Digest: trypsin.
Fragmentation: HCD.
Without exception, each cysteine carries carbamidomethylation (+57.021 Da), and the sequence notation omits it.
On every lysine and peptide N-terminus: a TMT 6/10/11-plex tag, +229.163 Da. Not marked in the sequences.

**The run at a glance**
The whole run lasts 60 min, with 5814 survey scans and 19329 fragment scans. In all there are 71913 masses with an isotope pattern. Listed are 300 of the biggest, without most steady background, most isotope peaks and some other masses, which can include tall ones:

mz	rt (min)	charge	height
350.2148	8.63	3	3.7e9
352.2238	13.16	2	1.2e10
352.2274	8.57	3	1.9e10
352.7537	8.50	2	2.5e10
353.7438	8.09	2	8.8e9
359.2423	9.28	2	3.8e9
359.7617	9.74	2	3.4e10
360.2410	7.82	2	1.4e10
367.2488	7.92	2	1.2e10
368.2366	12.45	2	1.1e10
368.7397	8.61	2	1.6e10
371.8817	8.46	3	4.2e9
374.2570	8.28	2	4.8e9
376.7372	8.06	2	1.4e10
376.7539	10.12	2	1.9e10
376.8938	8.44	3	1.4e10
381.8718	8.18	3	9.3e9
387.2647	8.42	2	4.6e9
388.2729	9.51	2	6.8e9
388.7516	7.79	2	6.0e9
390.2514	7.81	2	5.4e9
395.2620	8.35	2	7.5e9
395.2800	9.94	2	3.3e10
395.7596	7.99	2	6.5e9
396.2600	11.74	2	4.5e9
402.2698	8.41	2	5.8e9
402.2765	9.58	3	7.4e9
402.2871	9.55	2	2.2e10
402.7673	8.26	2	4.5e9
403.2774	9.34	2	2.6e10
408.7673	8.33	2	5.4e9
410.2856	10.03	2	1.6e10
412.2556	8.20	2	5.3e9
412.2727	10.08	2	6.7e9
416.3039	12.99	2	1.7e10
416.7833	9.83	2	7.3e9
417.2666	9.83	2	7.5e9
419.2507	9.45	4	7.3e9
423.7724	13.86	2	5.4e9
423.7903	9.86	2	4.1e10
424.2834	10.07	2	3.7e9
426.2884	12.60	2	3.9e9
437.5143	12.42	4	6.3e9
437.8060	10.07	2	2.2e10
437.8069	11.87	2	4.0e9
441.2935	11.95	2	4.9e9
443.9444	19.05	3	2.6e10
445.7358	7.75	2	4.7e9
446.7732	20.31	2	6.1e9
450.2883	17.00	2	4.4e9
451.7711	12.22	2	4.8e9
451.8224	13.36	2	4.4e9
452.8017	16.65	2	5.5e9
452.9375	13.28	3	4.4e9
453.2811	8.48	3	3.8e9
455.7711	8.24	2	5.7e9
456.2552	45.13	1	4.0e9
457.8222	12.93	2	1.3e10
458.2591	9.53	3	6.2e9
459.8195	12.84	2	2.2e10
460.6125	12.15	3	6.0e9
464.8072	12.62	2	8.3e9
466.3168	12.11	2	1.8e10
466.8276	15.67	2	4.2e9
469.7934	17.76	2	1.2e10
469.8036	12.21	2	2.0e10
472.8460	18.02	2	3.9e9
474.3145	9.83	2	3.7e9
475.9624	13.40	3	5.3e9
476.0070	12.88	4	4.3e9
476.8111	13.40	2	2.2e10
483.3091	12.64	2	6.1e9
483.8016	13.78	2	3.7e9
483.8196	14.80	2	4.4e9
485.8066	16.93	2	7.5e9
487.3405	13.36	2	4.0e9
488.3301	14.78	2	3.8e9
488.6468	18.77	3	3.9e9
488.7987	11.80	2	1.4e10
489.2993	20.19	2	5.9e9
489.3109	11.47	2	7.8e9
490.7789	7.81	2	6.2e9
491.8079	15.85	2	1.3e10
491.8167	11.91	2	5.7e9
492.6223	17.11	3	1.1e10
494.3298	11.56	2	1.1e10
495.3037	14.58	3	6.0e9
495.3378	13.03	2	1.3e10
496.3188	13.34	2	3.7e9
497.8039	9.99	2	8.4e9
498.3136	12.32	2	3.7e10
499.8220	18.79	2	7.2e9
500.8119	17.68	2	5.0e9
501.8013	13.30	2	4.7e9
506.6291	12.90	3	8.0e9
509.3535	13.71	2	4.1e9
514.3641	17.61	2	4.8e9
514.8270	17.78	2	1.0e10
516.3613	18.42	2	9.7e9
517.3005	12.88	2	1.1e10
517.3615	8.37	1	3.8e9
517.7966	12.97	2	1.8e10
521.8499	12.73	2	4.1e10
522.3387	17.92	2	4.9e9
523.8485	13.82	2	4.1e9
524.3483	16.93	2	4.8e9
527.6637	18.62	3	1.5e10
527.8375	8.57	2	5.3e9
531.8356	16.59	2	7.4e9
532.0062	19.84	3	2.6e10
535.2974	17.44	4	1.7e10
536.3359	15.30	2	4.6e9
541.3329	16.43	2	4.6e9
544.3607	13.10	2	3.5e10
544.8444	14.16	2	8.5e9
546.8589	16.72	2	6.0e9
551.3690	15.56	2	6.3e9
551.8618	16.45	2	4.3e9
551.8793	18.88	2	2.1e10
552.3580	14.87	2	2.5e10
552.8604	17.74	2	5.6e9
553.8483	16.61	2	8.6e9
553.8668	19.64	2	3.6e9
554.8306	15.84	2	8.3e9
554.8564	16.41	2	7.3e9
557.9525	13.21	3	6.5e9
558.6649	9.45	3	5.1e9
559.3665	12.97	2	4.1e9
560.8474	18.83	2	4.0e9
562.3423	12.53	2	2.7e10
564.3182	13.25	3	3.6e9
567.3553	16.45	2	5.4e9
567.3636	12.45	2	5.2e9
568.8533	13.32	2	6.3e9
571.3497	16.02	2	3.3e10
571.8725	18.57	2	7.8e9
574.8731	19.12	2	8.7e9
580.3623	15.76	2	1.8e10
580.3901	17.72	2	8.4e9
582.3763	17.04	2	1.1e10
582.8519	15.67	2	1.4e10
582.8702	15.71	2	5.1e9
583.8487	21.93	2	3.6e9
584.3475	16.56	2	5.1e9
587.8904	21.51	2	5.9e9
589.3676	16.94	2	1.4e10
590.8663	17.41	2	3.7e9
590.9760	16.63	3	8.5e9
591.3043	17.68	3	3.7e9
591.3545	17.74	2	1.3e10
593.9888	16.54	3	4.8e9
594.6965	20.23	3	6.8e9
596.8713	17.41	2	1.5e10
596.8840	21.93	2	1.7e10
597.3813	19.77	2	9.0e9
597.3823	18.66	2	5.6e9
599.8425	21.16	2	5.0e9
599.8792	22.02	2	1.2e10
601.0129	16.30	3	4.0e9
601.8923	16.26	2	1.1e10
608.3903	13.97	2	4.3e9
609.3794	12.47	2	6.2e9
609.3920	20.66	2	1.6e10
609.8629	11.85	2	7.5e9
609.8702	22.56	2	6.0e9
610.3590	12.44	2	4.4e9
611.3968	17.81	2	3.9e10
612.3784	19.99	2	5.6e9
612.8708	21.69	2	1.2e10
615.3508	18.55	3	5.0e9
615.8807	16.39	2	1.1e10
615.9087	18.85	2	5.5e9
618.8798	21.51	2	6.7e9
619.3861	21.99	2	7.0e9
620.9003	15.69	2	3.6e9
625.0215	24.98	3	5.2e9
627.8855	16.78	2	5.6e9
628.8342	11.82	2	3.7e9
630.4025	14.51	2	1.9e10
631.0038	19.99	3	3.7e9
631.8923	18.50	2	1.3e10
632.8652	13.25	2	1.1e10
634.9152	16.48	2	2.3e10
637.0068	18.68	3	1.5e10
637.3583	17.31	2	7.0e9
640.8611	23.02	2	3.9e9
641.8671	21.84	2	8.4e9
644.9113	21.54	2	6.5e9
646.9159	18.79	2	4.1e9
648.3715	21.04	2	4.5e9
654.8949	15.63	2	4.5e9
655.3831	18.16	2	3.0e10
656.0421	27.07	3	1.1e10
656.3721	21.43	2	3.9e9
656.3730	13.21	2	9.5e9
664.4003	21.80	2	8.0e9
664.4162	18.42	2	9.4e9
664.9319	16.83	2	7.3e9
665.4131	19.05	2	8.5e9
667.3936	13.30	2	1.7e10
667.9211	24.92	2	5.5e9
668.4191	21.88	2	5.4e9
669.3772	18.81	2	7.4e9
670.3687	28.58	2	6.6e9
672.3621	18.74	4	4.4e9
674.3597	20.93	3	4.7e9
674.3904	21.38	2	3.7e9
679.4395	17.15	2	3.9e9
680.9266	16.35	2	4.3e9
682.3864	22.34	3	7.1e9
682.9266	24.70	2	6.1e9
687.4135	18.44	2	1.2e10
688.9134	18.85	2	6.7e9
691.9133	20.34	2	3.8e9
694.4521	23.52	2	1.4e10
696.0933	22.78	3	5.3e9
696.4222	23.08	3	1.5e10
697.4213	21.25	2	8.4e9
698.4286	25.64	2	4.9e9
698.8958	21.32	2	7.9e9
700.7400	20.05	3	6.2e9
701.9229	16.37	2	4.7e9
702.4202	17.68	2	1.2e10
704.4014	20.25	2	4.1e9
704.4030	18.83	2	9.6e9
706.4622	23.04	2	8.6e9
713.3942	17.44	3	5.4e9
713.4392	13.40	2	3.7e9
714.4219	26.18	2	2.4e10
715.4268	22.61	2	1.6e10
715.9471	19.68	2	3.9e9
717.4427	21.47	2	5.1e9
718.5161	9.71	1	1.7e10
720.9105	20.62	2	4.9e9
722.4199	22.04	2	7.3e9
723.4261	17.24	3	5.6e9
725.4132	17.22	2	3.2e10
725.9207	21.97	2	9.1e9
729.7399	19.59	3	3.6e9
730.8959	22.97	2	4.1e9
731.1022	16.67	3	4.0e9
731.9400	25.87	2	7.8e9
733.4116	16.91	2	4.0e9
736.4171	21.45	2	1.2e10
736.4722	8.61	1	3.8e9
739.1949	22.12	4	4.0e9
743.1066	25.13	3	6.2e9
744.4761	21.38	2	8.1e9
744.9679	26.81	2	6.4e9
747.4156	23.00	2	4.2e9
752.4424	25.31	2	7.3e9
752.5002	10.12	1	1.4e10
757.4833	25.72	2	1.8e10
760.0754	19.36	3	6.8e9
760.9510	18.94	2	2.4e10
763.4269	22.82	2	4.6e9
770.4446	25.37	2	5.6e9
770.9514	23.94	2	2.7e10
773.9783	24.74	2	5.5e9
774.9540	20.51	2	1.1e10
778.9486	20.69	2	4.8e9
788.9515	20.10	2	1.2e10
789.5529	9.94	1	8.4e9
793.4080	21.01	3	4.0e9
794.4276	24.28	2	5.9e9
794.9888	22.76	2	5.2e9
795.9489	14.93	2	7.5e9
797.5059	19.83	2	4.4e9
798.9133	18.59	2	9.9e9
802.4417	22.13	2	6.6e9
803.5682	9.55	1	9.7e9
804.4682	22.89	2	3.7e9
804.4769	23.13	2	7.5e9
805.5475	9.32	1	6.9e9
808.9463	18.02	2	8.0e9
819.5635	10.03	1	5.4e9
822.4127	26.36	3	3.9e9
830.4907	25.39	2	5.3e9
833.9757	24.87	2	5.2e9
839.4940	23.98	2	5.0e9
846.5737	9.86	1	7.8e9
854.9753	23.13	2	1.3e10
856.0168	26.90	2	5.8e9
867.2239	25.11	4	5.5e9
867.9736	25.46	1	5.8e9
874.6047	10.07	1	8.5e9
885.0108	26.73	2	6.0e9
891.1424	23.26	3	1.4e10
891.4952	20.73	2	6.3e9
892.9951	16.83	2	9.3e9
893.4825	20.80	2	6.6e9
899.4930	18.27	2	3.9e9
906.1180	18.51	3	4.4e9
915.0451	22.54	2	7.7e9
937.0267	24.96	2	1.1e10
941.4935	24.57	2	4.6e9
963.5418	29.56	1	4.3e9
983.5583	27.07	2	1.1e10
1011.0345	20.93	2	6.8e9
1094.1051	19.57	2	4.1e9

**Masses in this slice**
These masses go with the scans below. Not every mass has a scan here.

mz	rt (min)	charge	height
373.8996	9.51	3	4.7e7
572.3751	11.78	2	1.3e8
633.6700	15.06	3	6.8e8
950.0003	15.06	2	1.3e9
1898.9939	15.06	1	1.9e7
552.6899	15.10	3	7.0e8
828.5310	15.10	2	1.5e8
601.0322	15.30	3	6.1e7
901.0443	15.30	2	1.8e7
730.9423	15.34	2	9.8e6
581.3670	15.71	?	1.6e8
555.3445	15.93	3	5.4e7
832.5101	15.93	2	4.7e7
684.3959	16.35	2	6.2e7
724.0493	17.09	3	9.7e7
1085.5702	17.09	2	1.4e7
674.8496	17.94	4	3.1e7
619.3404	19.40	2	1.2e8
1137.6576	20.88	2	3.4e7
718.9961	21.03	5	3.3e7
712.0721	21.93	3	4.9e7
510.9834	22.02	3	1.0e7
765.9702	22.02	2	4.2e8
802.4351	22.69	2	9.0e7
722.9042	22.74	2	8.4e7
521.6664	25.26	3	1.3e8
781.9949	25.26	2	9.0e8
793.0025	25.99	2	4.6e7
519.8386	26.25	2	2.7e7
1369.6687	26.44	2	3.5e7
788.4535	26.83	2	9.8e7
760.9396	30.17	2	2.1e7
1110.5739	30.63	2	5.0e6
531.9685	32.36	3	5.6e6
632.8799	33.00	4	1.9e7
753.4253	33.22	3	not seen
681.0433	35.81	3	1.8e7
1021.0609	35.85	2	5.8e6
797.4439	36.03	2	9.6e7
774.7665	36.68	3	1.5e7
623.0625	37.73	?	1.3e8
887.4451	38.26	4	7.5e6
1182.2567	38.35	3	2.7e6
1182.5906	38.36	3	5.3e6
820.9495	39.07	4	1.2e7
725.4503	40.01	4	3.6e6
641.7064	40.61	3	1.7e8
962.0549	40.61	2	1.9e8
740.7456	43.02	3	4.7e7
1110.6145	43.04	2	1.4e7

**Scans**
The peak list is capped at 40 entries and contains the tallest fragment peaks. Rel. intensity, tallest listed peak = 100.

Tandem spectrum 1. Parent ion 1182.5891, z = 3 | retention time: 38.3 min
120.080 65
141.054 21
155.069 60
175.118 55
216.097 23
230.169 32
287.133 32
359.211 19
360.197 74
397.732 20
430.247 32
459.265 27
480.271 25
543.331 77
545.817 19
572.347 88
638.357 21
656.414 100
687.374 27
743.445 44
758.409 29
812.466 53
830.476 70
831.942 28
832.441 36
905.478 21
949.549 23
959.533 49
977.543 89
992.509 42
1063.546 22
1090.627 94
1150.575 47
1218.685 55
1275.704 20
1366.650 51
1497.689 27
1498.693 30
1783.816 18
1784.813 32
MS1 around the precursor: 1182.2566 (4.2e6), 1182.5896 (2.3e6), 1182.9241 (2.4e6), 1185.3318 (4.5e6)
Interpretation: EALISSFLQGTSQAVSAQMSESASFADLVGQR isolated at M+1 (prob. 98%)
Fragment ions:
* 120.080 = immonium F
* 175.118 = y1
* 216.097 = internal-SQ
* 230.169 = whole tag
* 287.133 = internal-QGT
* 359.211 = b1
* 360.197 = y3
* 430.247 = b2
* 459.265 = y4
* 543.331 = b3
* 572.347 = y5
* 656.414 = b4
* 687.374 = y6
* 743.445 = b5
* 758.409 = y7
* 812.466 = b6-H2O
* 830.476 = b6
* 905.478 = y8
* 949.549 = a7
* 959.533 = b7-H2O
* 977.543 = b7
* 992.509 = y9
* 1063.546 = y10
* 1090.627 = b8
* 1150.575 = y11
* 1218.685 = b9
* 1275.704 = b10
* 1366.650 = y13
* 1497.689 = y14
* 1498.693 = y14+i
* 1783.816 = y17
* 1784.813 = y17+i

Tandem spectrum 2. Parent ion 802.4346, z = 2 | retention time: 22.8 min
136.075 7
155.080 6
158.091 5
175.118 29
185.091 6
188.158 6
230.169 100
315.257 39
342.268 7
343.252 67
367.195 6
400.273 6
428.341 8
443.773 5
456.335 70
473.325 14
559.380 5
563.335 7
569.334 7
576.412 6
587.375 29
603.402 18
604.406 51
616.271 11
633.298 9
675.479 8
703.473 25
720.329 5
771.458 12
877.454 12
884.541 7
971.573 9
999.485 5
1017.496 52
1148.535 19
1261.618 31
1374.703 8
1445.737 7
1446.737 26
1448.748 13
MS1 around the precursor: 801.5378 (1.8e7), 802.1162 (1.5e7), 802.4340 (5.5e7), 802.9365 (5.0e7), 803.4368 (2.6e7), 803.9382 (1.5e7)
Interpretation: ILMPSLSPTMER (prob. 99%)
Fragment ions:
* 158.091 = y1-NH3
* 175.118 = y1
* 185.091 = internal-PS
* 230.169 = whole tag
* 315.257 = a1
* 343.252 = b1
* 428.341 = a2
* 456.335 = b2
* 559.380 = a3
* 587.375 = b3
* 616.271 = y5-NH3
* 633.298 = y5
* 720.329 = y6
* 771.458 = b5
* 884.541 = b6
* 971.573 = b7
* 999.485 = y9-H2O
* 1017.496 = y9
* 1148.535 = y10
* 1261.618 = y11

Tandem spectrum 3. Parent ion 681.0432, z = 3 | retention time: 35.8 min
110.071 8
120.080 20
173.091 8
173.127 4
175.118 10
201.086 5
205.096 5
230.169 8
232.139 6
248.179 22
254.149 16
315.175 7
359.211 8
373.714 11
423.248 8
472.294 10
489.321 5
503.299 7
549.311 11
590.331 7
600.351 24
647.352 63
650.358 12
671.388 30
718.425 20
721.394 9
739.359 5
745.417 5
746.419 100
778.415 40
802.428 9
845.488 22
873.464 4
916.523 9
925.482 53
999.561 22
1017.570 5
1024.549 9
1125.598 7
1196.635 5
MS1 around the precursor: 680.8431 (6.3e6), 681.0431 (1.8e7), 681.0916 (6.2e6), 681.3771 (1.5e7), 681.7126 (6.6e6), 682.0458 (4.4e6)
Interpretation: SSVSGVVATVFGATGFLGR (prob. 99%)
Fragment ions:
* 120.080 = immonium F
* 173.091 = internal-AT
* 175.118 = y1
* 205.096 = internal-FG
* 230.169 = whole tag
* 232.139 = y2
* 503.299 = b3
* 549.311 = y5
* 590.331 = b4
* 647.352 = b5
* 650.358 = y6
* 718.425 = a6
* 721.394 = y7
* 746.419 = b6
* 778.415 = y8
* 845.488 = b7
* 916.523 = b8
* 925.482 = y9
* 999.561 = b9-H2O
* 1017.570 = b9
* 1024.549 = y10
* 1125.598 = y11
* 1196.635 = y12

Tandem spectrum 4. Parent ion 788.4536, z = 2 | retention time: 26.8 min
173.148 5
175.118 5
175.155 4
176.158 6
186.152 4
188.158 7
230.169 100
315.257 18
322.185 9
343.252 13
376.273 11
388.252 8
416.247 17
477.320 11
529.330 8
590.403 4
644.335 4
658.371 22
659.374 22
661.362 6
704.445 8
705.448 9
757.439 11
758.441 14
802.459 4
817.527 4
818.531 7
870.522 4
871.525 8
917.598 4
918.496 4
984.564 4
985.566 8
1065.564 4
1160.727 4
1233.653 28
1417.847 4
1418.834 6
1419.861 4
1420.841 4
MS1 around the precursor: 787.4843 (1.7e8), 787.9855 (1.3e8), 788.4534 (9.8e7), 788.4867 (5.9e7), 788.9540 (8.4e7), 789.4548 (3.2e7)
Interpretation: IPAFGSIPIEFR (prob. 99%)
Fragment ions:
* 175.118 = y1
* 230.169 = whole tag
* 315.257 = a1
* 322.185 = y2
* 343.252 = b1
* 644.335 = y5-NH3
* 661.362 = y5
* 802.459 = b6
* 918.496 = y8
* 1065.564 = y9
* 1233.653 = y11
Probably co-isolated: WLEVINITK/2 at m/z 787.48, with y1 376.273, y2 477.320, b2 529.330, y3 590.403, b3 658.371, y4 704.445, b4 757.439, y5 817.527, b5 870.522, b6 984.564

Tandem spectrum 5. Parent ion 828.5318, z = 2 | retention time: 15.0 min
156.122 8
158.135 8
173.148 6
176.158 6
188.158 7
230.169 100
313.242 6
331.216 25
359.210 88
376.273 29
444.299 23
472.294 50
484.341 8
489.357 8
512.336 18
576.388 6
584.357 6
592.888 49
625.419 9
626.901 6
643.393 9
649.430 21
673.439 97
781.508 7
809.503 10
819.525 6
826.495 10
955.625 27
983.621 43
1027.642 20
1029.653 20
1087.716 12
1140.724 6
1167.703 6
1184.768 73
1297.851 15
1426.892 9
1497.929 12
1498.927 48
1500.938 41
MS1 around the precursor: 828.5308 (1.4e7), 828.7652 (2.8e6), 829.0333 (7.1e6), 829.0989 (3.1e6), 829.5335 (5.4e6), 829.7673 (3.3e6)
Interpretation: ELPGKPSIK (prob. 99%)
Fragment ions:
* 230.169 = whole tag
* 331.216 = a1
* 359.210 = b1
* 376.273 = y1
* 444.299 = a2
* 472.294 = b2
* 489.357 = y2
* 512.336 = internal-PGK
* 576.388 = y3
* 584.357 = b7(2+)
* 592.888 = y7(2+)
* 625.419 = internal-LPGK
* 649.430 = y8(2+)
* 673.439 = y4
* 809.503 = internal-PGKPSI
* 819.525 = precursor-H2O(2+)
* 955.625 = a5
* 983.621 = b5
* 1087.716 = y6
* 1167.703 = b7
* 1184.768 = y7
* 1297.851 = y8

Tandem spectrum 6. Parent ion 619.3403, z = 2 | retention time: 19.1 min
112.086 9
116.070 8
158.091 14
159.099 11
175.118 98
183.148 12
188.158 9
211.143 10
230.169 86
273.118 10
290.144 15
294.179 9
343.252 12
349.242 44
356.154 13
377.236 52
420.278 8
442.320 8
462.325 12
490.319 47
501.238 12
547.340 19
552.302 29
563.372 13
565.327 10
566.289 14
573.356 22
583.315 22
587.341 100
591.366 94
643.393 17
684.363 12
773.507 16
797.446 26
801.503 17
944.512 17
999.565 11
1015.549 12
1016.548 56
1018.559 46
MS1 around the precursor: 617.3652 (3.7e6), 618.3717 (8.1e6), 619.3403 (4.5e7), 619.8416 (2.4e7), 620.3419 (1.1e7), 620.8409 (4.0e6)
Interpretation: FLTPLM[Oxidation]DR (prob. 99%)
Fragment ions:
* 112.086 = immonium R-NH3
* 158.091 = y1-NH3
* 175.118 = y1
* 183.148 = internal-PL-CO
* 211.143 = internal-PL
* 230.169 = whole tag
* 273.118 = y2-NH3
* 290.144 = y2
* 349.242 = a1
* 377.236 = b1
* 462.325 = a2
* 490.319 = b2
* 563.372 = a3
* 573.356 = b3-H2O
* 583.315 = y5-CH4SO
* 587.341 = precursor-CH4SO(2+)
* 591.366 = b3
* 684.363 = y6-CH4SO
* 773.507 = a5
* 797.446 = y7-CH4SO
* 801.503 = b5
* 999.565 = b7-CH4SO

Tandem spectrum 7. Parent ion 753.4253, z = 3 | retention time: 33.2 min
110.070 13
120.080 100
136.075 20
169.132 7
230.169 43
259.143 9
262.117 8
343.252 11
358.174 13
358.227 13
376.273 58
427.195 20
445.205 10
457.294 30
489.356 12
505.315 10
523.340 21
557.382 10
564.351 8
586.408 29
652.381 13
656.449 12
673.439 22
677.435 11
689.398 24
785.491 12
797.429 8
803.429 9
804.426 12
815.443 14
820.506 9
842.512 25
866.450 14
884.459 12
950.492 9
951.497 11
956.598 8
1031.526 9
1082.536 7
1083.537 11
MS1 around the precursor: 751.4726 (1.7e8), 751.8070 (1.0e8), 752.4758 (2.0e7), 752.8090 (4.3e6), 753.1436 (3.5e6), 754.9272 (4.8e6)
Interpretation: no confident match

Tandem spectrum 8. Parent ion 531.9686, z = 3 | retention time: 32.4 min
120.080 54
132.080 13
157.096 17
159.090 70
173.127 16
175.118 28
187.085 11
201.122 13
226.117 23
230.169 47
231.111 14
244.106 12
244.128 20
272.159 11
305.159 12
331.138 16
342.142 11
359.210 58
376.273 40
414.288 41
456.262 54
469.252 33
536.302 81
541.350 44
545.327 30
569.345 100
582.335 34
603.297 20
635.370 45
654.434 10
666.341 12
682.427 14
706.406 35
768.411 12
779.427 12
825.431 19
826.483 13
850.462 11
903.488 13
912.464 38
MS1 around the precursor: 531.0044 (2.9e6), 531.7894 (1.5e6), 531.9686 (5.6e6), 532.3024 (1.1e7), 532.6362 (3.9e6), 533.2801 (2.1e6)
Interpretation: EPLISGWLFFR (prob. 99%)
Fragment ions:
* 120.080 = immonium F
* 159.090 = immonium W
* 173.127 = internal-IS-CO
* 175.118 = y1
* 201.122 = internal-IS
* 230.169 = whole tag
* 244.106 = internal-GW
* 305.159 = y2-NH3
* 331.138 = internal-SGW
* 359.210 = b1
* 456.262 = b2
* 469.252 = y3
* 541.350 = a3
* 569.345 = b3
* 582.335 = y4
* 654.434 = a4
* 682.427 = b4
* 768.411 = y5
* 825.431 = y6
* 826.483 = b6
* 912.464 = y7

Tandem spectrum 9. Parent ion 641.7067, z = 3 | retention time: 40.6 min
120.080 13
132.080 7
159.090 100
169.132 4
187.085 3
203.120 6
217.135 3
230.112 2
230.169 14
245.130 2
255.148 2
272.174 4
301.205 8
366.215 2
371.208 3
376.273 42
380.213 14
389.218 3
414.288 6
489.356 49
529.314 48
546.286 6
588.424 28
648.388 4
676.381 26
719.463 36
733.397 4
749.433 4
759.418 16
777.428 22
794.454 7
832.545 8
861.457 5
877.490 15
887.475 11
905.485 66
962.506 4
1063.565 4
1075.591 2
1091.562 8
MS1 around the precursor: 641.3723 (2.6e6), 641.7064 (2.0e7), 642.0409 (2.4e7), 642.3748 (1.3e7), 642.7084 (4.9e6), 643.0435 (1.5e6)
Interpretation: ALDFTQWLMVLK (prob. 99%)
Fragment ions:
* 120.080 = immonium F
* 159.090 = immonium W
* 217.135 = internal-LM-CO
* 230.112 = internal-TQ
* 230.169 = whole tag
* 245.130 = internal-LM
* 301.205 = b1
* 376.273 = y1
* 414.288 = b2
* 489.356 = y2
* 529.314 = b3
* 588.424 = y3
* 648.388 = a4
* 676.381 = b4
* 719.463 = y4
* 749.433 = a5
* 759.418 = b5-H2O
* 777.428 = b5
* 832.545 = y5
* 877.490 = a6
* 887.475 = b6-H2O
* 905.485 = b6
* 1063.565 = a7
* 1091.562 = b7

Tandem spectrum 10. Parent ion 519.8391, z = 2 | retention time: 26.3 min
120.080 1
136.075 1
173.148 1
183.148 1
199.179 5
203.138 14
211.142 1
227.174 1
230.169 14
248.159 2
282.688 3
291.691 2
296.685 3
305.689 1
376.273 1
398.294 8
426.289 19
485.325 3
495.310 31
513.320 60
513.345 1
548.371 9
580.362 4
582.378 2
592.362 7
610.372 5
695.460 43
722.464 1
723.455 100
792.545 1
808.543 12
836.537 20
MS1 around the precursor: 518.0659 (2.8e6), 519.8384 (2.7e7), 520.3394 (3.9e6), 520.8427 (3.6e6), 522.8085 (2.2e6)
Interpretation: unidentified

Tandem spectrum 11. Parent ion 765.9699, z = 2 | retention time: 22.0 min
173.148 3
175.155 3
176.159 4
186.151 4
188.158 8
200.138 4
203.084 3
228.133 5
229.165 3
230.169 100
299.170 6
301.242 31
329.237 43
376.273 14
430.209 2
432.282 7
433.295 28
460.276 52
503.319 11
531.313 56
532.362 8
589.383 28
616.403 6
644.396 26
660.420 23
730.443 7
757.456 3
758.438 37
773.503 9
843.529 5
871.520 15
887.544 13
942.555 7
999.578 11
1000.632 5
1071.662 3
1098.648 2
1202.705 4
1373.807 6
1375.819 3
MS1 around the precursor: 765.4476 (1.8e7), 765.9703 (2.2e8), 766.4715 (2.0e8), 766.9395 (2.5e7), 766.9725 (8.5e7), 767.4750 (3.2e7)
Interpretation: VMAINLAGVGK (prob. 99%)
Fragment ions:
* 200.138 = internal-IN-CO
* 203.084 = internal-MA
* 228.133 = internal-IN
* 230.169 = whole tag
* 299.170 = internal-AIN
* 301.242 = a1
* 329.237 = b1
* 376.273 = y1
* 430.209 = internal-MAIN
* 432.282 = a2
* 433.295 = y2
* 460.276 = b2
* 503.319 = a3
* 531.313 = b3
* 532.362 = y3
* 589.383 = y4
* 616.403 = a4
* 644.396 = b4
* 660.420 = y5
* 730.443 = a5
* 757.456 = precursor-NH3(2+)
* 758.438 = b5
* 773.503 = y6
* 843.529 = a6
* 871.520 = b6
* 887.544 = y7
* 942.555 = b7
* 999.578 = b8
* 1000.632 = y8
* 1071.662 = y9
* 1098.648 = b9
* 1202.705 = y10

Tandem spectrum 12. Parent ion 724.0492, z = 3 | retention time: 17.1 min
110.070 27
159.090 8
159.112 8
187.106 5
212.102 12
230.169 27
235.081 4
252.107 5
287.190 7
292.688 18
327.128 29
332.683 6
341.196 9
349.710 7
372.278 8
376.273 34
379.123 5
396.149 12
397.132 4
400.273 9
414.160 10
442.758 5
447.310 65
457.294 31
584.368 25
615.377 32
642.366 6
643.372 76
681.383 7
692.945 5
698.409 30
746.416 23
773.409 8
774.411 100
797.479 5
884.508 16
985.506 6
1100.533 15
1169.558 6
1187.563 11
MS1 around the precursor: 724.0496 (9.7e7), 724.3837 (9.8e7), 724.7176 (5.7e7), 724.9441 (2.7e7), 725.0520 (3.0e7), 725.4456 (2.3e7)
Interpretation: GIGWMPNDSVSVNHAK (prob. 99%)
Fragment ions:
* 110.070 = immonium H
* 159.090 = immonium W
* 159.112 = internal-SV-CO
* 187.106 = internal-SV
* 212.102 = internal-PN
* 230.169 = whole tag
* 252.107 = internal-NH
* 287.190 = b1
* 292.688 = y3(2+)
* 327.128 = internal-PND
* 341.196 = y4-NH3(2+)
* 349.710 = y4(2+)
* 372.278 = a2
* 376.273 = y1
* 400.273 = b2
* 414.160 = internal-PNDS
* 442.758 = y6(2+)
* 447.310 = y2
* 457.294 = b3
* 584.368 = y3
* 615.377 = a4
* 643.372 = b4
* 681.383 = y4-NH3
* 698.409 = y4
* 746.416 = a5
* 774.411 = b5
* 797.479 = y5
* 884.508 = y6
* 985.506 = b7
* 1100.533 = b8
* 1169.558 = b9-H2O
* 1187.563 = b9

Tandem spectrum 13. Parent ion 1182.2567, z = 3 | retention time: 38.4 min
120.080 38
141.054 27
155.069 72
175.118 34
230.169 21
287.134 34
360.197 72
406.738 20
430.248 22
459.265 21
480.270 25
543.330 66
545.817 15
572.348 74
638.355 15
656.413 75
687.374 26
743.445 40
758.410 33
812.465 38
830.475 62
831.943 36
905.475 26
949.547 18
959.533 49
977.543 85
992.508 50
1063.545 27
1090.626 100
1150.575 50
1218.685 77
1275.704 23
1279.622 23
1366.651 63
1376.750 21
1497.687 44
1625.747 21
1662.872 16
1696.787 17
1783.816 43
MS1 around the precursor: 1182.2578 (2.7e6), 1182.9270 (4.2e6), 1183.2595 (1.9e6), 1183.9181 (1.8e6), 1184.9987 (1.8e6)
Interpretation: EALISSFLQGTSQAVSAQMSESASFADLVGQR (prob. 99%)
Fragment ions:
* 120.080 = immonium F
* 175.118 = y1
* 230.169 = whole tag
* 287.134 = internal-QGT
* 360.197 = y3
* 430.248 = b2
* 459.265 = y4
* 543.330 = b3
* 572.348 = y5
* 656.413 = b4
* 687.374 = y6
* 743.445 = b5
* 758.410 = y7
* 812.465 = b6-H2O
* 830.475 = b6
* 905.475 = y8
* 949.547 = a7
* 959.533 = b7-H2O
* 977.543 = b7
* 992.508 = y9
* 1063.545 = y10
* 1090.626 = b8
* 1150.575 = y11
* 1218.685 = b9
* 1275.704 = b10
* 1279.622 = y12
* 1366.651 = y13
* 1376.750 = b11
* 1497.687 = y14
* 1625.747 = y15
* 1662.872 = b14
* 1696.787 = y16
* 1783.816 = y17

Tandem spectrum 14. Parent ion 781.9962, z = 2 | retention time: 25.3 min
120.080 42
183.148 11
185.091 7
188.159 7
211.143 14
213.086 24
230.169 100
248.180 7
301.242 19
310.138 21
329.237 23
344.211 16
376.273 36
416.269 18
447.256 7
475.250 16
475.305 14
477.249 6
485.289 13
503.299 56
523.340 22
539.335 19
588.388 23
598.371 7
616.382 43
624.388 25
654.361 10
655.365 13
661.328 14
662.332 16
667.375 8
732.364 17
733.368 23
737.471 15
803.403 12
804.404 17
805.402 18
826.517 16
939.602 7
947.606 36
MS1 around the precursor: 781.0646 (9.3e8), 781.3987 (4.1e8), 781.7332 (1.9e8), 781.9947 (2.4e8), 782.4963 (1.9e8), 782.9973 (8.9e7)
Interpretation: VSSLPIITFK (prob. 99%)
Fragment ions:
* 120.080 = immonium F
* 183.148 = internal-LP-CO
* 211.143 = internal-LP
* 230.169 = whole tag
* 301.242 = a1
* 329.237 = b1
* 376.273 = y1
* 416.269 = b2
* 475.305 = a3
* 485.289 = b3-H2O
* 503.299 = b3
* 523.340 = y2
* 588.388 = a4
* 598.371 = b4-H2O
* 616.382 = b4
* 624.388 = y3
* 737.471 = y4
* 826.517 = b6
* 939.602 = b7
* 947.606 = y6
Probably co-isolated: NMWAAFPPDVGGNVDYK/3 at m/z 780.40, with b2 475.250, y2 539.335, y3 654.361, b3 661.328, b4 732.364, b5 803.403

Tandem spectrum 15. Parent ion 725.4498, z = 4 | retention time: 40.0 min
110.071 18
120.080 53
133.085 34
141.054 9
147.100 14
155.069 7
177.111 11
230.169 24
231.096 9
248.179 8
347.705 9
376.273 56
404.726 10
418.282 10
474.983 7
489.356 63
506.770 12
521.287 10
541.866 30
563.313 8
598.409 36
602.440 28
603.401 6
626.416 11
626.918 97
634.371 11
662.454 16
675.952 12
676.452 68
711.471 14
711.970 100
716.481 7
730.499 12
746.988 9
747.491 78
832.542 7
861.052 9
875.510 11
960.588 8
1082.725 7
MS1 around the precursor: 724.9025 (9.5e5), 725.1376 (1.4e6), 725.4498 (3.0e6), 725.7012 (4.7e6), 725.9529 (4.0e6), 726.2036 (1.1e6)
Interpretation: IKPTALIGVAAIGGAFTEQILK (prob. 99%)
Fragment ions:
* 120.080 = immonium F
* 230.169 = whole tag
* 231.096 = internal-TE
* 376.273 = y1
* 489.356 = y2
* 541.866 = b6(2+)
* 598.409 = b7(2+)
* 602.440 = y3
* 626.918 = b8(2+)
* 676.452 = b9(2+)
* 711.970 = b10(2+)
* 730.499 = y4
* 747.491 = b11(2+)
* 832.542 = b13(2+)
* 861.052 = b14(2+)
* 960.588 = y6
* 1082.725 = b6

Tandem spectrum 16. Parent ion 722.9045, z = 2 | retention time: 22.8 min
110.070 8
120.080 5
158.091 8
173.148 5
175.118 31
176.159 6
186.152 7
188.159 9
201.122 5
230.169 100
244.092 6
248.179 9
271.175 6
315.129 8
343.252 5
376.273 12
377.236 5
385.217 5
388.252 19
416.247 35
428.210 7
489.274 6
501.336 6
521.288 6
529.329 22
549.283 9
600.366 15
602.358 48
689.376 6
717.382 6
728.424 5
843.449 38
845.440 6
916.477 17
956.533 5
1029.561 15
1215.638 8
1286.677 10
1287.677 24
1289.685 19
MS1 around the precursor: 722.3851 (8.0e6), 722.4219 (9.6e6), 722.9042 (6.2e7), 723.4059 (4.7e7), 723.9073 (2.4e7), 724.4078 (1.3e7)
Interpretation: WIAQDLSNLR (prob. 99%)
Fragment ions:
* 158.091 = y1-NH3
* 175.118 = y1
* 201.122 = internal-LS
* 230.169 = whole tag
* 244.092 = internal-QD
* 271.175 = y2-NH3
* 315.129 = internal-AQD
* 385.217 = y3-NH3
* 388.252 = a1
* 416.247 = b1
* 428.210 = internal-IAQD
* 489.274 = y4
* 501.336 = a2
* 529.329 = b2
* 600.366 = b3
* 602.358 = y5
* 717.382 = y6
* 728.424 = b4
* 843.449 = b5
* 845.440 = y7
* 916.477 = y8
* 956.533 = b6
* 1029.561 = y9

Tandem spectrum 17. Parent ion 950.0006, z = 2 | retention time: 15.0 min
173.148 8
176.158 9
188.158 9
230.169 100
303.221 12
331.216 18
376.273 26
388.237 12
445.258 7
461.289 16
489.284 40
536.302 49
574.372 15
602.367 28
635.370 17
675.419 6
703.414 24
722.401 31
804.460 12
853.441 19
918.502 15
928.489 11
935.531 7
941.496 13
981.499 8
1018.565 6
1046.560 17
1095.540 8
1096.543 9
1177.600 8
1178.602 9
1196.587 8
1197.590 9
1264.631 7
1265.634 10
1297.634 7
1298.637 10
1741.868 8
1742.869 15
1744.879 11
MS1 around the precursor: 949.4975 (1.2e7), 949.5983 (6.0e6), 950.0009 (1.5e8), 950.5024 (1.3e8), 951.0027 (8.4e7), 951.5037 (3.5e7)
Interpretation: TGTLTTNQMSVCK (prob. 99%)
Fragment ions:
* 230.169 = whole tag
* 303.221 = a1
* 331.216 = b1
* 376.273 = y1
* 388.237 = b2
* 461.289 = a3
* 489.284 = b3
* 536.302 = y2
* 574.372 = a4
* 602.367 = b4
* 635.370 = y3
* 675.419 = a5
* 703.414 = b5
* 722.401 = y4
* 804.460 = b6
* 853.441 = y5
* 918.502 = b7
* 941.496 = precursor-NH3(2+)
* 981.499 = y6
* 1018.565 = a8
* 1046.560 = b8
* 1095.540 = y7
* 1096.543 = y7+i
* 1177.600 = b9
* 1178.602 = b9+i
* 1196.587 = y8
* 1197.590 = y8+i
* 1264.631 = b10
* 1265.634 = b10+i
* 1297.634 = y9
* 1298.637 = y9+i

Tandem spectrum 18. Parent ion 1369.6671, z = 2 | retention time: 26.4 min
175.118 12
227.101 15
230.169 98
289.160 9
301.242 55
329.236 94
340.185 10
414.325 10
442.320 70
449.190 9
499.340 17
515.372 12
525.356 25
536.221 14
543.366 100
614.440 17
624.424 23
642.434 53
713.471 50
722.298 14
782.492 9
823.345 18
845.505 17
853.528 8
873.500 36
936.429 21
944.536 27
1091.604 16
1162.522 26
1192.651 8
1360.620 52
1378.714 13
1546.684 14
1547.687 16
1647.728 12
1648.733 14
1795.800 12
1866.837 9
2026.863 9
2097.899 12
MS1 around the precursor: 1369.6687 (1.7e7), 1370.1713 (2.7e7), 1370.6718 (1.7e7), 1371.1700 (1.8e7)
Interpretation: VLTVACAFTGEPTPEITWSCGGR (prob. 99%)
Fragment ions:
* 175.118 = y1
* 227.101 = internal-EP
* 230.169 = whole tag
* 289.160 = y3
* 301.242 = a1
* 329.236 = b1
* 340.185 = internal-PEI
* 414.325 = a2
* 442.320 = b2
* 449.190 = y4
* 515.372 = a3
* 525.356 = b3-H2O
* 536.221 = y5
* 543.366 = b3
* 614.440 = a4
* 624.424 = b4-H2O
* 642.434 = b4
* 713.471 = b5
* 722.298 = y6
* 823.345 = y7
* 845.505 = a6
* 873.500 = b6
* 936.429 = y8
* 944.536 = b7
* 1091.604 = b8
* 1162.522 = y10
* 1192.651 = b9
* 1360.620 = y12
* 1378.714 = b11
* 1546.684 = y14
* 1547.687 = y14+i
* 1647.728 = y15
* 1648.733 = y15+i

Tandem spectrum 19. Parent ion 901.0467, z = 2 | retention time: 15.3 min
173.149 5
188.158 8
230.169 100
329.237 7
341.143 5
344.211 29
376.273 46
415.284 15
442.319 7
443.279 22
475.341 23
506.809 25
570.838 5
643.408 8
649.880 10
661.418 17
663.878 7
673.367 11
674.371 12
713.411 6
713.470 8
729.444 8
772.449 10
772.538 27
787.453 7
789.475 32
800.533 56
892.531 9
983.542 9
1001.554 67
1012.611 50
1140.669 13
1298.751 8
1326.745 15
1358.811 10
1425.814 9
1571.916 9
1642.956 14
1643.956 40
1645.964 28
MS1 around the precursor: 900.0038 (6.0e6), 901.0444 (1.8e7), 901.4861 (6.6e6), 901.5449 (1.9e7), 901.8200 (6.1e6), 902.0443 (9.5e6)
Interpretation: NVKPDQWVK (prob. 99%)
Fragment ions:
* 230.169 = whole tag
* 341.143 = internal-PDQ
* 344.211 = b1
* 376.273 = y1
* 415.284 = a2
* 443.279 = b2
* 475.341 = y2
* 506.809 = b5(2+)
* 570.838 = b6(2+)
* 643.408 = y3-H2O
* 661.418 = y3
* 663.878 = b7(2+)
* 713.411 = b8(2+)
* 729.444 = y8(2+)
* 772.449 = y4-NH3
* 772.538 = a3
* 789.475 = y4
* 800.533 = b3
* 892.531 = precursor-NH3(2+)
* 983.542 = y6-H2O
* 1001.554 = y6
* 1012.611 = b5
* 1140.669 = b6
* 1298.751 = a7
* 1326.745 = b7
* 1358.811 = y7
* 1425.814 = b8

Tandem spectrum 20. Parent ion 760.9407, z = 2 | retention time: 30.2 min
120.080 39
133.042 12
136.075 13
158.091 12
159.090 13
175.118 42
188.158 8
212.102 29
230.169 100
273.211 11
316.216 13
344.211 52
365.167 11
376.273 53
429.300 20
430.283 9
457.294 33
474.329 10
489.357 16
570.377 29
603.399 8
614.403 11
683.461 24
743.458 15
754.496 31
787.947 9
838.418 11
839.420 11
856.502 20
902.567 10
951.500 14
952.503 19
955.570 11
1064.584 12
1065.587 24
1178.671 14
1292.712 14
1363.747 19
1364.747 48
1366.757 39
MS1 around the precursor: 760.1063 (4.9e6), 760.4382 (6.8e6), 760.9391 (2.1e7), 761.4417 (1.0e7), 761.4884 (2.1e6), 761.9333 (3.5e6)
Interpretation: NIILAFACTLR (prob. 99%)
Fragment ions:
* 120.080 = immonium F
* 133.042 = immonium C(cam)
* 158.091 = y1-NH3
* 175.118 = y1
* 230.169 = whole tag
* 316.216 = a1
* 344.211 = b1
* 429.300 = a2
* 457.294 = b2
* 570.377 = b3
* 683.461 = b4
* 754.496 = b5
* 838.418 = y7
* 839.420 = y7+i
* 951.500 = y8
* 955.570 = b7-NH3
* 1064.584 = y9

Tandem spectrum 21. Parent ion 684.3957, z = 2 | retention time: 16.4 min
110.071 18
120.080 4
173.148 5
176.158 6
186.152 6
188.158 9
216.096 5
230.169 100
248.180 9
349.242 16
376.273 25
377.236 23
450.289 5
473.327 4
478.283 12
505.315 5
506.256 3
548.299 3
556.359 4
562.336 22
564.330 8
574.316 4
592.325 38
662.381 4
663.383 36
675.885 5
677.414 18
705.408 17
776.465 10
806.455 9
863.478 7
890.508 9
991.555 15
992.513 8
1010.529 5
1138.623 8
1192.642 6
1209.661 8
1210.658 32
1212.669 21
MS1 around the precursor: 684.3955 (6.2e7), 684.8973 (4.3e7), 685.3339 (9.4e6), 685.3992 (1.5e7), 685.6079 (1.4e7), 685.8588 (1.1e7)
Interpretation: FTNITGEK (prob. 99%)
Fragment ions:
* 120.080 = immonium F
* 216.096 = internal-TN
* 230.169 = whole tag
* 349.242 = a1
* 376.273 = y1
* 377.236 = b1
* 450.289 = a2
* 478.283 = b2
* 505.315 = y2
* 562.336 = y3
* 564.330 = a3
* 574.316 = b3-H2O
* 592.325 = b3
* 663.383 = y4
* 675.885 = precursor-NH3(2+)
* 677.414 = a4
* 705.408 = b4
* 776.465 = y5
* 806.455 = b5
* 863.478 = b6
* 890.508 = y6
* 991.555 = y7
* 992.513 = b7

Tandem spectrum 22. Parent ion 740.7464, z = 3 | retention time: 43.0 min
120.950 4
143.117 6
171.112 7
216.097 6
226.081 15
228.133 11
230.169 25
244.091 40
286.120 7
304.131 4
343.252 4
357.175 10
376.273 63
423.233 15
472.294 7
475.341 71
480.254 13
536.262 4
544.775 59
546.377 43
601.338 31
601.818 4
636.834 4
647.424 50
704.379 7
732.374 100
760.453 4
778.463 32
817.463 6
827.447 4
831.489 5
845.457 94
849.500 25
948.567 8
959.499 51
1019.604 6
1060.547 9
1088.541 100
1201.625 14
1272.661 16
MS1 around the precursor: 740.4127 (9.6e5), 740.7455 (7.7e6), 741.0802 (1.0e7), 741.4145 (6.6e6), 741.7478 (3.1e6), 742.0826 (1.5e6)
Interpretation: LEEMINELAVAMTAVK (prob. 99%)
Fragment ions:
* 143.117 = internal-AV-CO
* 171.112 = internal-AV
* 216.097 = internal-NE-CO
* 226.081 = internal-NE-H2O
* 228.133 = internal-IN
* 230.169 = whole tag
* 244.091 = internal-NE
* 286.120 = internal-AMT-H2O
* 304.131 = internal-AMT
* 343.252 = b1
* 357.175 = internal-INE
* 376.273 = y1
* 472.294 = b2
* 475.341 = y2
* 546.377 = y3
* 601.338 = b3
* 647.424 = y4
* 704.379 = a4
* 732.374 = b4
* 760.453 = y5-H2O
* 778.463 = y5
* 817.463 = a5
* 827.447 = b5-H2O
* 831.489 = y6-H2O
* 845.457 = b5
* 849.500 = y6
* 948.567 = y7
* 959.499 = b6
* 1019.604 = y8
* 1060.547 = a7
* 1088.541 = b7
* 1201.625 = b8
* 1272.661 = b9

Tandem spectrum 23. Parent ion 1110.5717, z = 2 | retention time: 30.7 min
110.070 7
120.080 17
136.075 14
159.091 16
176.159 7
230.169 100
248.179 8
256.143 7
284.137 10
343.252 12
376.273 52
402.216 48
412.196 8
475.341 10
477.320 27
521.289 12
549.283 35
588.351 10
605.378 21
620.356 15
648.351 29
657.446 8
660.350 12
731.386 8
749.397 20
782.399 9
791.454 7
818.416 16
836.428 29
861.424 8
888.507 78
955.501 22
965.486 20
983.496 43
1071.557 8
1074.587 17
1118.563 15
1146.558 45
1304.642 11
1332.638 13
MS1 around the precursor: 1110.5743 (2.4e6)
Interpretation: GDFVTSFYWPWQTK (prob. 99%)
Fragment ions:
* 120.080 = immonium F
* 136.075 = immonium Y
* 159.091 = immonium W
* 230.169 = whole tag
* 256.143 = internal-WP-CO
* 284.137 = internal-WP
* 376.273 = y1
* 402.216 = b2
* 412.196 = internal-PWQ
* 477.320 = y2
* 521.289 = a3
* 549.283 = b3
* 588.351 = y3-NH3
* 605.378 = y3
* 620.356 = a4
* 648.351 = b4
* 731.386 = b5-H2O
* 749.397 = b5
* 791.454 = y4
* 818.416 = b6-H2O
* 836.428 = b6
* 888.507 = y5
* 955.501 = a7
* 965.486 = b7-H2O
* 983.496 = b7
* 1074.587 = y6
* 1118.563 = a8
* 1146.558 = b8
* 1304.642 = a9
* 1332.638 = b9

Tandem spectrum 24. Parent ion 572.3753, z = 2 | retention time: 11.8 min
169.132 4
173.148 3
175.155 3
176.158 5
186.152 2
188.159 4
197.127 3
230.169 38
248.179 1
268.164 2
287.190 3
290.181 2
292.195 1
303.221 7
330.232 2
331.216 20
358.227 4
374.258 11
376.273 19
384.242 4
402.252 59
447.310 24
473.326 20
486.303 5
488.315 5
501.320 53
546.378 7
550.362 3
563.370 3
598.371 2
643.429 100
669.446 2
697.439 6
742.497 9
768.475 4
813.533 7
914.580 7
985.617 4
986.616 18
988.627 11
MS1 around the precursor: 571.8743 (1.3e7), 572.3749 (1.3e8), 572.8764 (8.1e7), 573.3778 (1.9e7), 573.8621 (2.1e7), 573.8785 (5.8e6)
Interpretation: TAVPVAK (prob. 99%)
Fragment ions:
* 169.132 = internal-VP-CO
* 197.127 = internal-VP
* 230.169 = whole tag
* 268.164 = internal-AVP
* 303.221 = a1
* 331.216 = b1
* 374.258 = a2
* 376.273 = y1
* 384.242 = b2-H2O
* 402.252 = b2
* 447.310 = y2
* 473.326 = a3
* 501.320 = b3
* 546.378 = y3
* 563.370 = precursor-H2O(2+)
* 598.371 = b4
* 643.429 = y4
* 669.446 = a5
* 697.439 = b5
* 742.497 = y5
* 768.475 = b6
* 813.533 = y6

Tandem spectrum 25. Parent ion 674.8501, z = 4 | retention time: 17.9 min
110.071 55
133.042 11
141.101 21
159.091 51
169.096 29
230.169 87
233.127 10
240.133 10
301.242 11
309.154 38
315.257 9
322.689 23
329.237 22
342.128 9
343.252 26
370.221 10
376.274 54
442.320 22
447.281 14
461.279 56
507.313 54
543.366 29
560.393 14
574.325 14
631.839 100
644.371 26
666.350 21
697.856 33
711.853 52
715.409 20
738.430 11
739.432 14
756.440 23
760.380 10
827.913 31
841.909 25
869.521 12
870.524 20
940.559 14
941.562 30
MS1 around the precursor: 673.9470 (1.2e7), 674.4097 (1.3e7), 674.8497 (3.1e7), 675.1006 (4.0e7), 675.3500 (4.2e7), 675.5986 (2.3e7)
Interpretation: YGNKPEDCPYLWAHMK (prob. 99%)
Fragment ions:
* 110.071 = immonium H
* 133.042 = immonium C(cam)
* 159.091 = immonium W
* 230.169 = whole tag
* 322.689 = y3(2+)
* 342.128 = internal-PED
* 376.274 = y1
* 461.279 = b4(2+)
* 507.313 = y2
* 574.325 = b6(2+)
* 631.839 = b7(2+)
* 644.371 = y3
* 711.853 = b8(2+)
* 715.409 = y4
* 760.380 = b9(2+)
* 841.909 = b10(2+)

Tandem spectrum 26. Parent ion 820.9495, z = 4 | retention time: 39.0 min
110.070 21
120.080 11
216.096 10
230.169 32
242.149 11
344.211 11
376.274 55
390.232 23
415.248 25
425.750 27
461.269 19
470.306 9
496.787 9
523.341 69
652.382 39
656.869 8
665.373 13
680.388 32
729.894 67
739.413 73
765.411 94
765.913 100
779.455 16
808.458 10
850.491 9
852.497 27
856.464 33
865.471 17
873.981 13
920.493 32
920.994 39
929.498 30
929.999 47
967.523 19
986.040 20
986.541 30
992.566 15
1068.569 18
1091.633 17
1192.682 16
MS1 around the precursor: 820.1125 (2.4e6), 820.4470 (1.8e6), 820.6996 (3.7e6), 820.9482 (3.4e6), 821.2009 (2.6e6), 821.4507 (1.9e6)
Interpretation: NAPPAVAAAVTHEAISQLLQTDLSEFK isolated at M+1 (prob. 98%)
Fragment ions:
* 110.070 = immonium H
* 120.080 = immonium F
* 216.096 = internal-SQ
* 230.169 = whole tag
* 242.149 = internal-QL
* 344.211 = b1
* 376.274 = y1
* 415.248 = b2
* 523.341 = y2
* 652.382 = y3
* 665.373 = b12(2+)
* 680.388 = b5
* 729.894 = b13(2+)
* 739.413 = y4
* 765.411 = b14(2+)
* 765.913 = b14(2+)+i
* 779.455 = b6
* 850.491 = b7
* 852.497 = y5
* 856.464 = b16-H2O(2+)
* 865.471 = b16(2+)
* 920.493 = b17-H2O(2+)
* 920.994 = b17-H2O(2+)+i
* 929.498 = b17(2+)
* 929.999 = b17(2+)+i
* 967.523 = y6
* 986.040 = b18(2+)
* 986.541 = b18(2+)+i
* 992.566 = b9
* 1068.569 = y7
* 1091.633 = b10
* 1192.682 = b11

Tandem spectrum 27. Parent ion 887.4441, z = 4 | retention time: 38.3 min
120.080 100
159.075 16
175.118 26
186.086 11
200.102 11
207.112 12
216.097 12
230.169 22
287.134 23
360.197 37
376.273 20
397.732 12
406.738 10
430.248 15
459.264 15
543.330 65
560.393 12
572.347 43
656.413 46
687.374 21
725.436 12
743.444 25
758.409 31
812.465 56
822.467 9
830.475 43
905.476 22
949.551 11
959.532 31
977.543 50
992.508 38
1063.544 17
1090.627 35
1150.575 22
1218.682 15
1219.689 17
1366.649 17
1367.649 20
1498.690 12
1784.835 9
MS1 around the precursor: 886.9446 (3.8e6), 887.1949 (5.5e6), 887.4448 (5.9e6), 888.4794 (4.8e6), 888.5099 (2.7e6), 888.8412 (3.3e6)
Interpretation: EALISSFLQGTSQAVSAQMSESASFADLVGQR isolated at M+2 (prob. 90%)
Fragment ions:
* 120.080 = immonium F
* 159.075 = internal-GT
* 175.118 = y1
* 186.086 = internal-QG
* 200.102 = internal-QA
* 216.097 = internal-SQ
* 230.169 = whole tag
* 287.134 = internal-QGT
* 360.197 = y3
* 430.248 = b2
* 459.264 = y4
* 543.330 = b3
* 572.347 = y5
* 656.413 = b4
* 687.374 = y6
* 725.436 = b5-H2O
* 743.444 = b5
* 758.409 = y7
* 812.465 = b6-H2O
* 830.475 = b6
* 905.476 = y8
* 949.551 = a7
* 959.532 = b7-H2O
* 977.543 = b7
* 992.508 = y9
* 1063.544 = y10
* 1090.627 = b8
* 1150.575 = y11
* 1218.682 = b9
* 1219.689 = b9+i
* 1366.649 = y13
* 1367.649 = y13+i

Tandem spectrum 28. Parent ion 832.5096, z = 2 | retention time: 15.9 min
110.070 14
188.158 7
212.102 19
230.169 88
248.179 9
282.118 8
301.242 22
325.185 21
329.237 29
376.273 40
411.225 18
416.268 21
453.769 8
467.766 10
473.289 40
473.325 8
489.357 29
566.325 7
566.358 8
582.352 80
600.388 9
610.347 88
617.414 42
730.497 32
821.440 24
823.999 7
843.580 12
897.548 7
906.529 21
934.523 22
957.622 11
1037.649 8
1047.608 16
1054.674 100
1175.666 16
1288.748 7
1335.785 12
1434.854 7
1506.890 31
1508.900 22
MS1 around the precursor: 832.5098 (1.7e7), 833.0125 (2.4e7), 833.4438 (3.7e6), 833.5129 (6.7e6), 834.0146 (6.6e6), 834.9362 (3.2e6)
Interpretation: VSGHPNIIQLK (prob. 99%)
Fragment ions:
* 110.070 = immonium H
* 212.102 = internal-PN
* 230.169 = whole tag
* 282.118 = internal-SGH
* 301.242 = a1
* 325.185 = internal-PNI
* 329.237 = b1
* 376.273 = y1
* 411.225 = b6(2+)
* 416.268 = b2
* 467.766 = b7(2+)
* 473.289 = b3
* 489.357 = y2
* 566.325 = internal-PNIIQ
* 582.352 = a4
* 600.388 = y3-NH3
* 610.347 = b4
* 617.414 = y3
* 730.497 = y4
* 821.440 = b6
* 823.999 = precursor-NH3(2+)
* 843.580 = y5
* 906.529 = a7
* 934.523 = b7
* 957.622 = y6
* 1037.649 = y7-NH3
* 1047.608 = b8
* 1054.674 = y7
* 1175.666 = b9
* 1288.748 = b10
* 1335.785 = y10

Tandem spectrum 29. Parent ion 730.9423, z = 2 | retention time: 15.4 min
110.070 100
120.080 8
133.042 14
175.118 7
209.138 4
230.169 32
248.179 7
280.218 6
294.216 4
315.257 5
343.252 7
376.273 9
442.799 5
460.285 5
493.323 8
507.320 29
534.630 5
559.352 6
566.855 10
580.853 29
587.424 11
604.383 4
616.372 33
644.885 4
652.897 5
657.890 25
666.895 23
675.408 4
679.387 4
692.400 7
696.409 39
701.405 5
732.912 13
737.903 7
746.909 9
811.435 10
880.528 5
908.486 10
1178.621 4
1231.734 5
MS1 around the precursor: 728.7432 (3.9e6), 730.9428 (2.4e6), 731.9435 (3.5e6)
Interpretation: ITHYIVEK (prob. 98%)
Fragment ions:
* 110.070 = immonium H
* 230.169 = whole tag
* 315.257 = a1
* 343.252 = b1
* 376.273 = y1
* 604.383 = y3
* 880.528 = y5

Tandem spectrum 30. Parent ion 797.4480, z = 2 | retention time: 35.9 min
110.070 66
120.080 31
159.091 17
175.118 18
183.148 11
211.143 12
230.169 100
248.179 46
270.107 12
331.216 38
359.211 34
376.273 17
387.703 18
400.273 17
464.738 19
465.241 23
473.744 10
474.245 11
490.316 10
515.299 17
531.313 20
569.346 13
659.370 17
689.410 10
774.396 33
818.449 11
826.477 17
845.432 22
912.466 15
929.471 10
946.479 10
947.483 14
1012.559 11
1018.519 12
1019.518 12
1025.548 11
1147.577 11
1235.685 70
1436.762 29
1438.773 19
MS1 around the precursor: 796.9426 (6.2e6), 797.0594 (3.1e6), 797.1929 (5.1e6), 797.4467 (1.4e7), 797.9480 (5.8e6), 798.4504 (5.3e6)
The same neutral mass as scan 8, at another charge, but 4 min later. The peaks in common include scan 8's b1, b3, b6, y1 and y7.
Interpretation: EPLISGWLFFR (prob. 99%)
Fragment ions:
* 120.080 = immonium F
* 159.091 = immonium W
* 175.118 = y1
* 230.169 = whole tag
* 331.216 = a1
* 359.211 = b1
* 569.346 = b3
* 826.477 = b6
* 912.466 = y7
* 1012.559 = b7
* 1025.548 = y8
* 1235.685 = y10

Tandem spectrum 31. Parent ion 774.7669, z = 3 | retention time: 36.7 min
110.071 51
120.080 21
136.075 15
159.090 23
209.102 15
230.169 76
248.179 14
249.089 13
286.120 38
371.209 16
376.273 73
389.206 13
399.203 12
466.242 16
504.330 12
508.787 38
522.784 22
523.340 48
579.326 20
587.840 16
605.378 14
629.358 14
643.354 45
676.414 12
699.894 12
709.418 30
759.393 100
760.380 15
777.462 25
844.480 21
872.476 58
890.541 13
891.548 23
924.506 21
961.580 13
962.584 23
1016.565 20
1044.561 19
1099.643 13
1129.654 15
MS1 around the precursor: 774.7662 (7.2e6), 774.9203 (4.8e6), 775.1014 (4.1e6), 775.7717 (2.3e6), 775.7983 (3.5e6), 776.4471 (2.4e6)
Interpretation: DRFEPGILQLSQWFK (prob. 99%)
Fragment ions:
* 120.080 = immonium F
* 159.090 = immonium W
* 230.169 = whole tag
* 376.273 = y1
* 389.206 = b4(2+)
* 466.242 = b6(2+)
* 522.784 = b7(2+)
* 523.340 = y2
* 579.326 = b8(2+)
* 643.354 = b9(2+)
* 699.894 = b10(2+)
* 709.418 = y3
* 759.393 = b4-H2O
* 760.380 = b4-NH3
* 924.506 = y5
* 1016.565 = a7
* 1044.561 = b7

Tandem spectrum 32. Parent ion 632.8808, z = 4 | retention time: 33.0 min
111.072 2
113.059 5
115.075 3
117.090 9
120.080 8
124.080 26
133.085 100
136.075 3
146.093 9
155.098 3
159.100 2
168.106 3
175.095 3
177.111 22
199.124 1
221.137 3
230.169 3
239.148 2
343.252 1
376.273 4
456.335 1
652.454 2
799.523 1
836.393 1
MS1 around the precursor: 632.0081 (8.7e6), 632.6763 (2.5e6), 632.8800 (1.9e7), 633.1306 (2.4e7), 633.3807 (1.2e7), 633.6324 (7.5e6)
Interpretation: not identified

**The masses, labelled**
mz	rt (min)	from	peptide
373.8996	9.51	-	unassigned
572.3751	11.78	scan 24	TAVPVAK
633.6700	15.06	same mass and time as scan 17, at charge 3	TGTLTTNQMSVCK
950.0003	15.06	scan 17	TGTLTTNQMSVCK
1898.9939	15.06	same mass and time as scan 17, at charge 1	TGTLTTNQMSVCK
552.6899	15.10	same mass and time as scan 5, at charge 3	ELPGKPSIK
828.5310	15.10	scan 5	ELPGKPSIK
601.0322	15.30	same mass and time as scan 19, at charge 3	NVKPDQWVK
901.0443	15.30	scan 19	NVKPDQWVK
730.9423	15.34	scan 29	ITHYIVEK
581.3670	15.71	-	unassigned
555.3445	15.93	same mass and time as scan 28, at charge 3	VSGHPNIIQLK
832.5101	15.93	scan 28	VSGHPNIIQLK
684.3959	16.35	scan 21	FTNITGEK
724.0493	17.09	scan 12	GIGWMPNDSVSVNHAK
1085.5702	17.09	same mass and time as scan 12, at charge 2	GIGWMPNDSVSVNHAK
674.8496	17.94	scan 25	YGNKPEDCPYLWAHMK
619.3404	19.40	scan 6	FLTPLM[Oxidation]DR
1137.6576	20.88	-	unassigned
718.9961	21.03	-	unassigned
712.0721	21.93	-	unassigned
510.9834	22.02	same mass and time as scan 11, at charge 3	VMAINLAGVGK
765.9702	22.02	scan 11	VMAINLAGVGK
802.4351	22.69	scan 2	ILMPSLSPTMER
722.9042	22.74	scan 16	WIAQDLSNLR
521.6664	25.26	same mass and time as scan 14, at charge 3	VSSLPIITFK
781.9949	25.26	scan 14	VSSLPIITFK
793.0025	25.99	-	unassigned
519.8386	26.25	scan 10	unassigned
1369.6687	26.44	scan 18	VLTVACAFTGEPTPEITWSCGGR
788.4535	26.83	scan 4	IPAFGSIPIEFR
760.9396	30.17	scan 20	NIILAFACTLR
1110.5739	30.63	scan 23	GDFVTSFYWPWQTK
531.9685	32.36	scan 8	EPLISGWLFFR
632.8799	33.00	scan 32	unassigned
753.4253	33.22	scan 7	unassigned
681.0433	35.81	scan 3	SSVSGVVATVFGATGFLGR
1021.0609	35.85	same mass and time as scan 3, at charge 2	SSVSGVVATVFGATGFLGR
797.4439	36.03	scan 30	EPLISGWLFFR
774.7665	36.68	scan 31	DRFEPGILQLSQWFK
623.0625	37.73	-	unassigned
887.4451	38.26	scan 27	EALISSFLQGTSQAVSAQMSESASFADLVGQR isolated at M+2
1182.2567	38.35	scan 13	EALISSFLQGTSQAVSAQMSESASFADLVGQR
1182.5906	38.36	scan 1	EALISSFLQGTSQAVSAQMSESASFADLVGQR isolated at M+1
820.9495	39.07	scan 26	NAPPAVAAAVTHEAISQLLQTDLSEFK isolated at M+1
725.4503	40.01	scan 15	IKPTALIGVAAIGGAFTEQILK
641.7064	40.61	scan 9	ALDFTQWLMVLK
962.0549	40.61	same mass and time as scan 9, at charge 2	ALDFTQWLMVLK
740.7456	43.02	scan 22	LEEMINELAVAMTAVK
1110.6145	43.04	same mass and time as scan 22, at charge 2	LEEMINELAVAMTAVK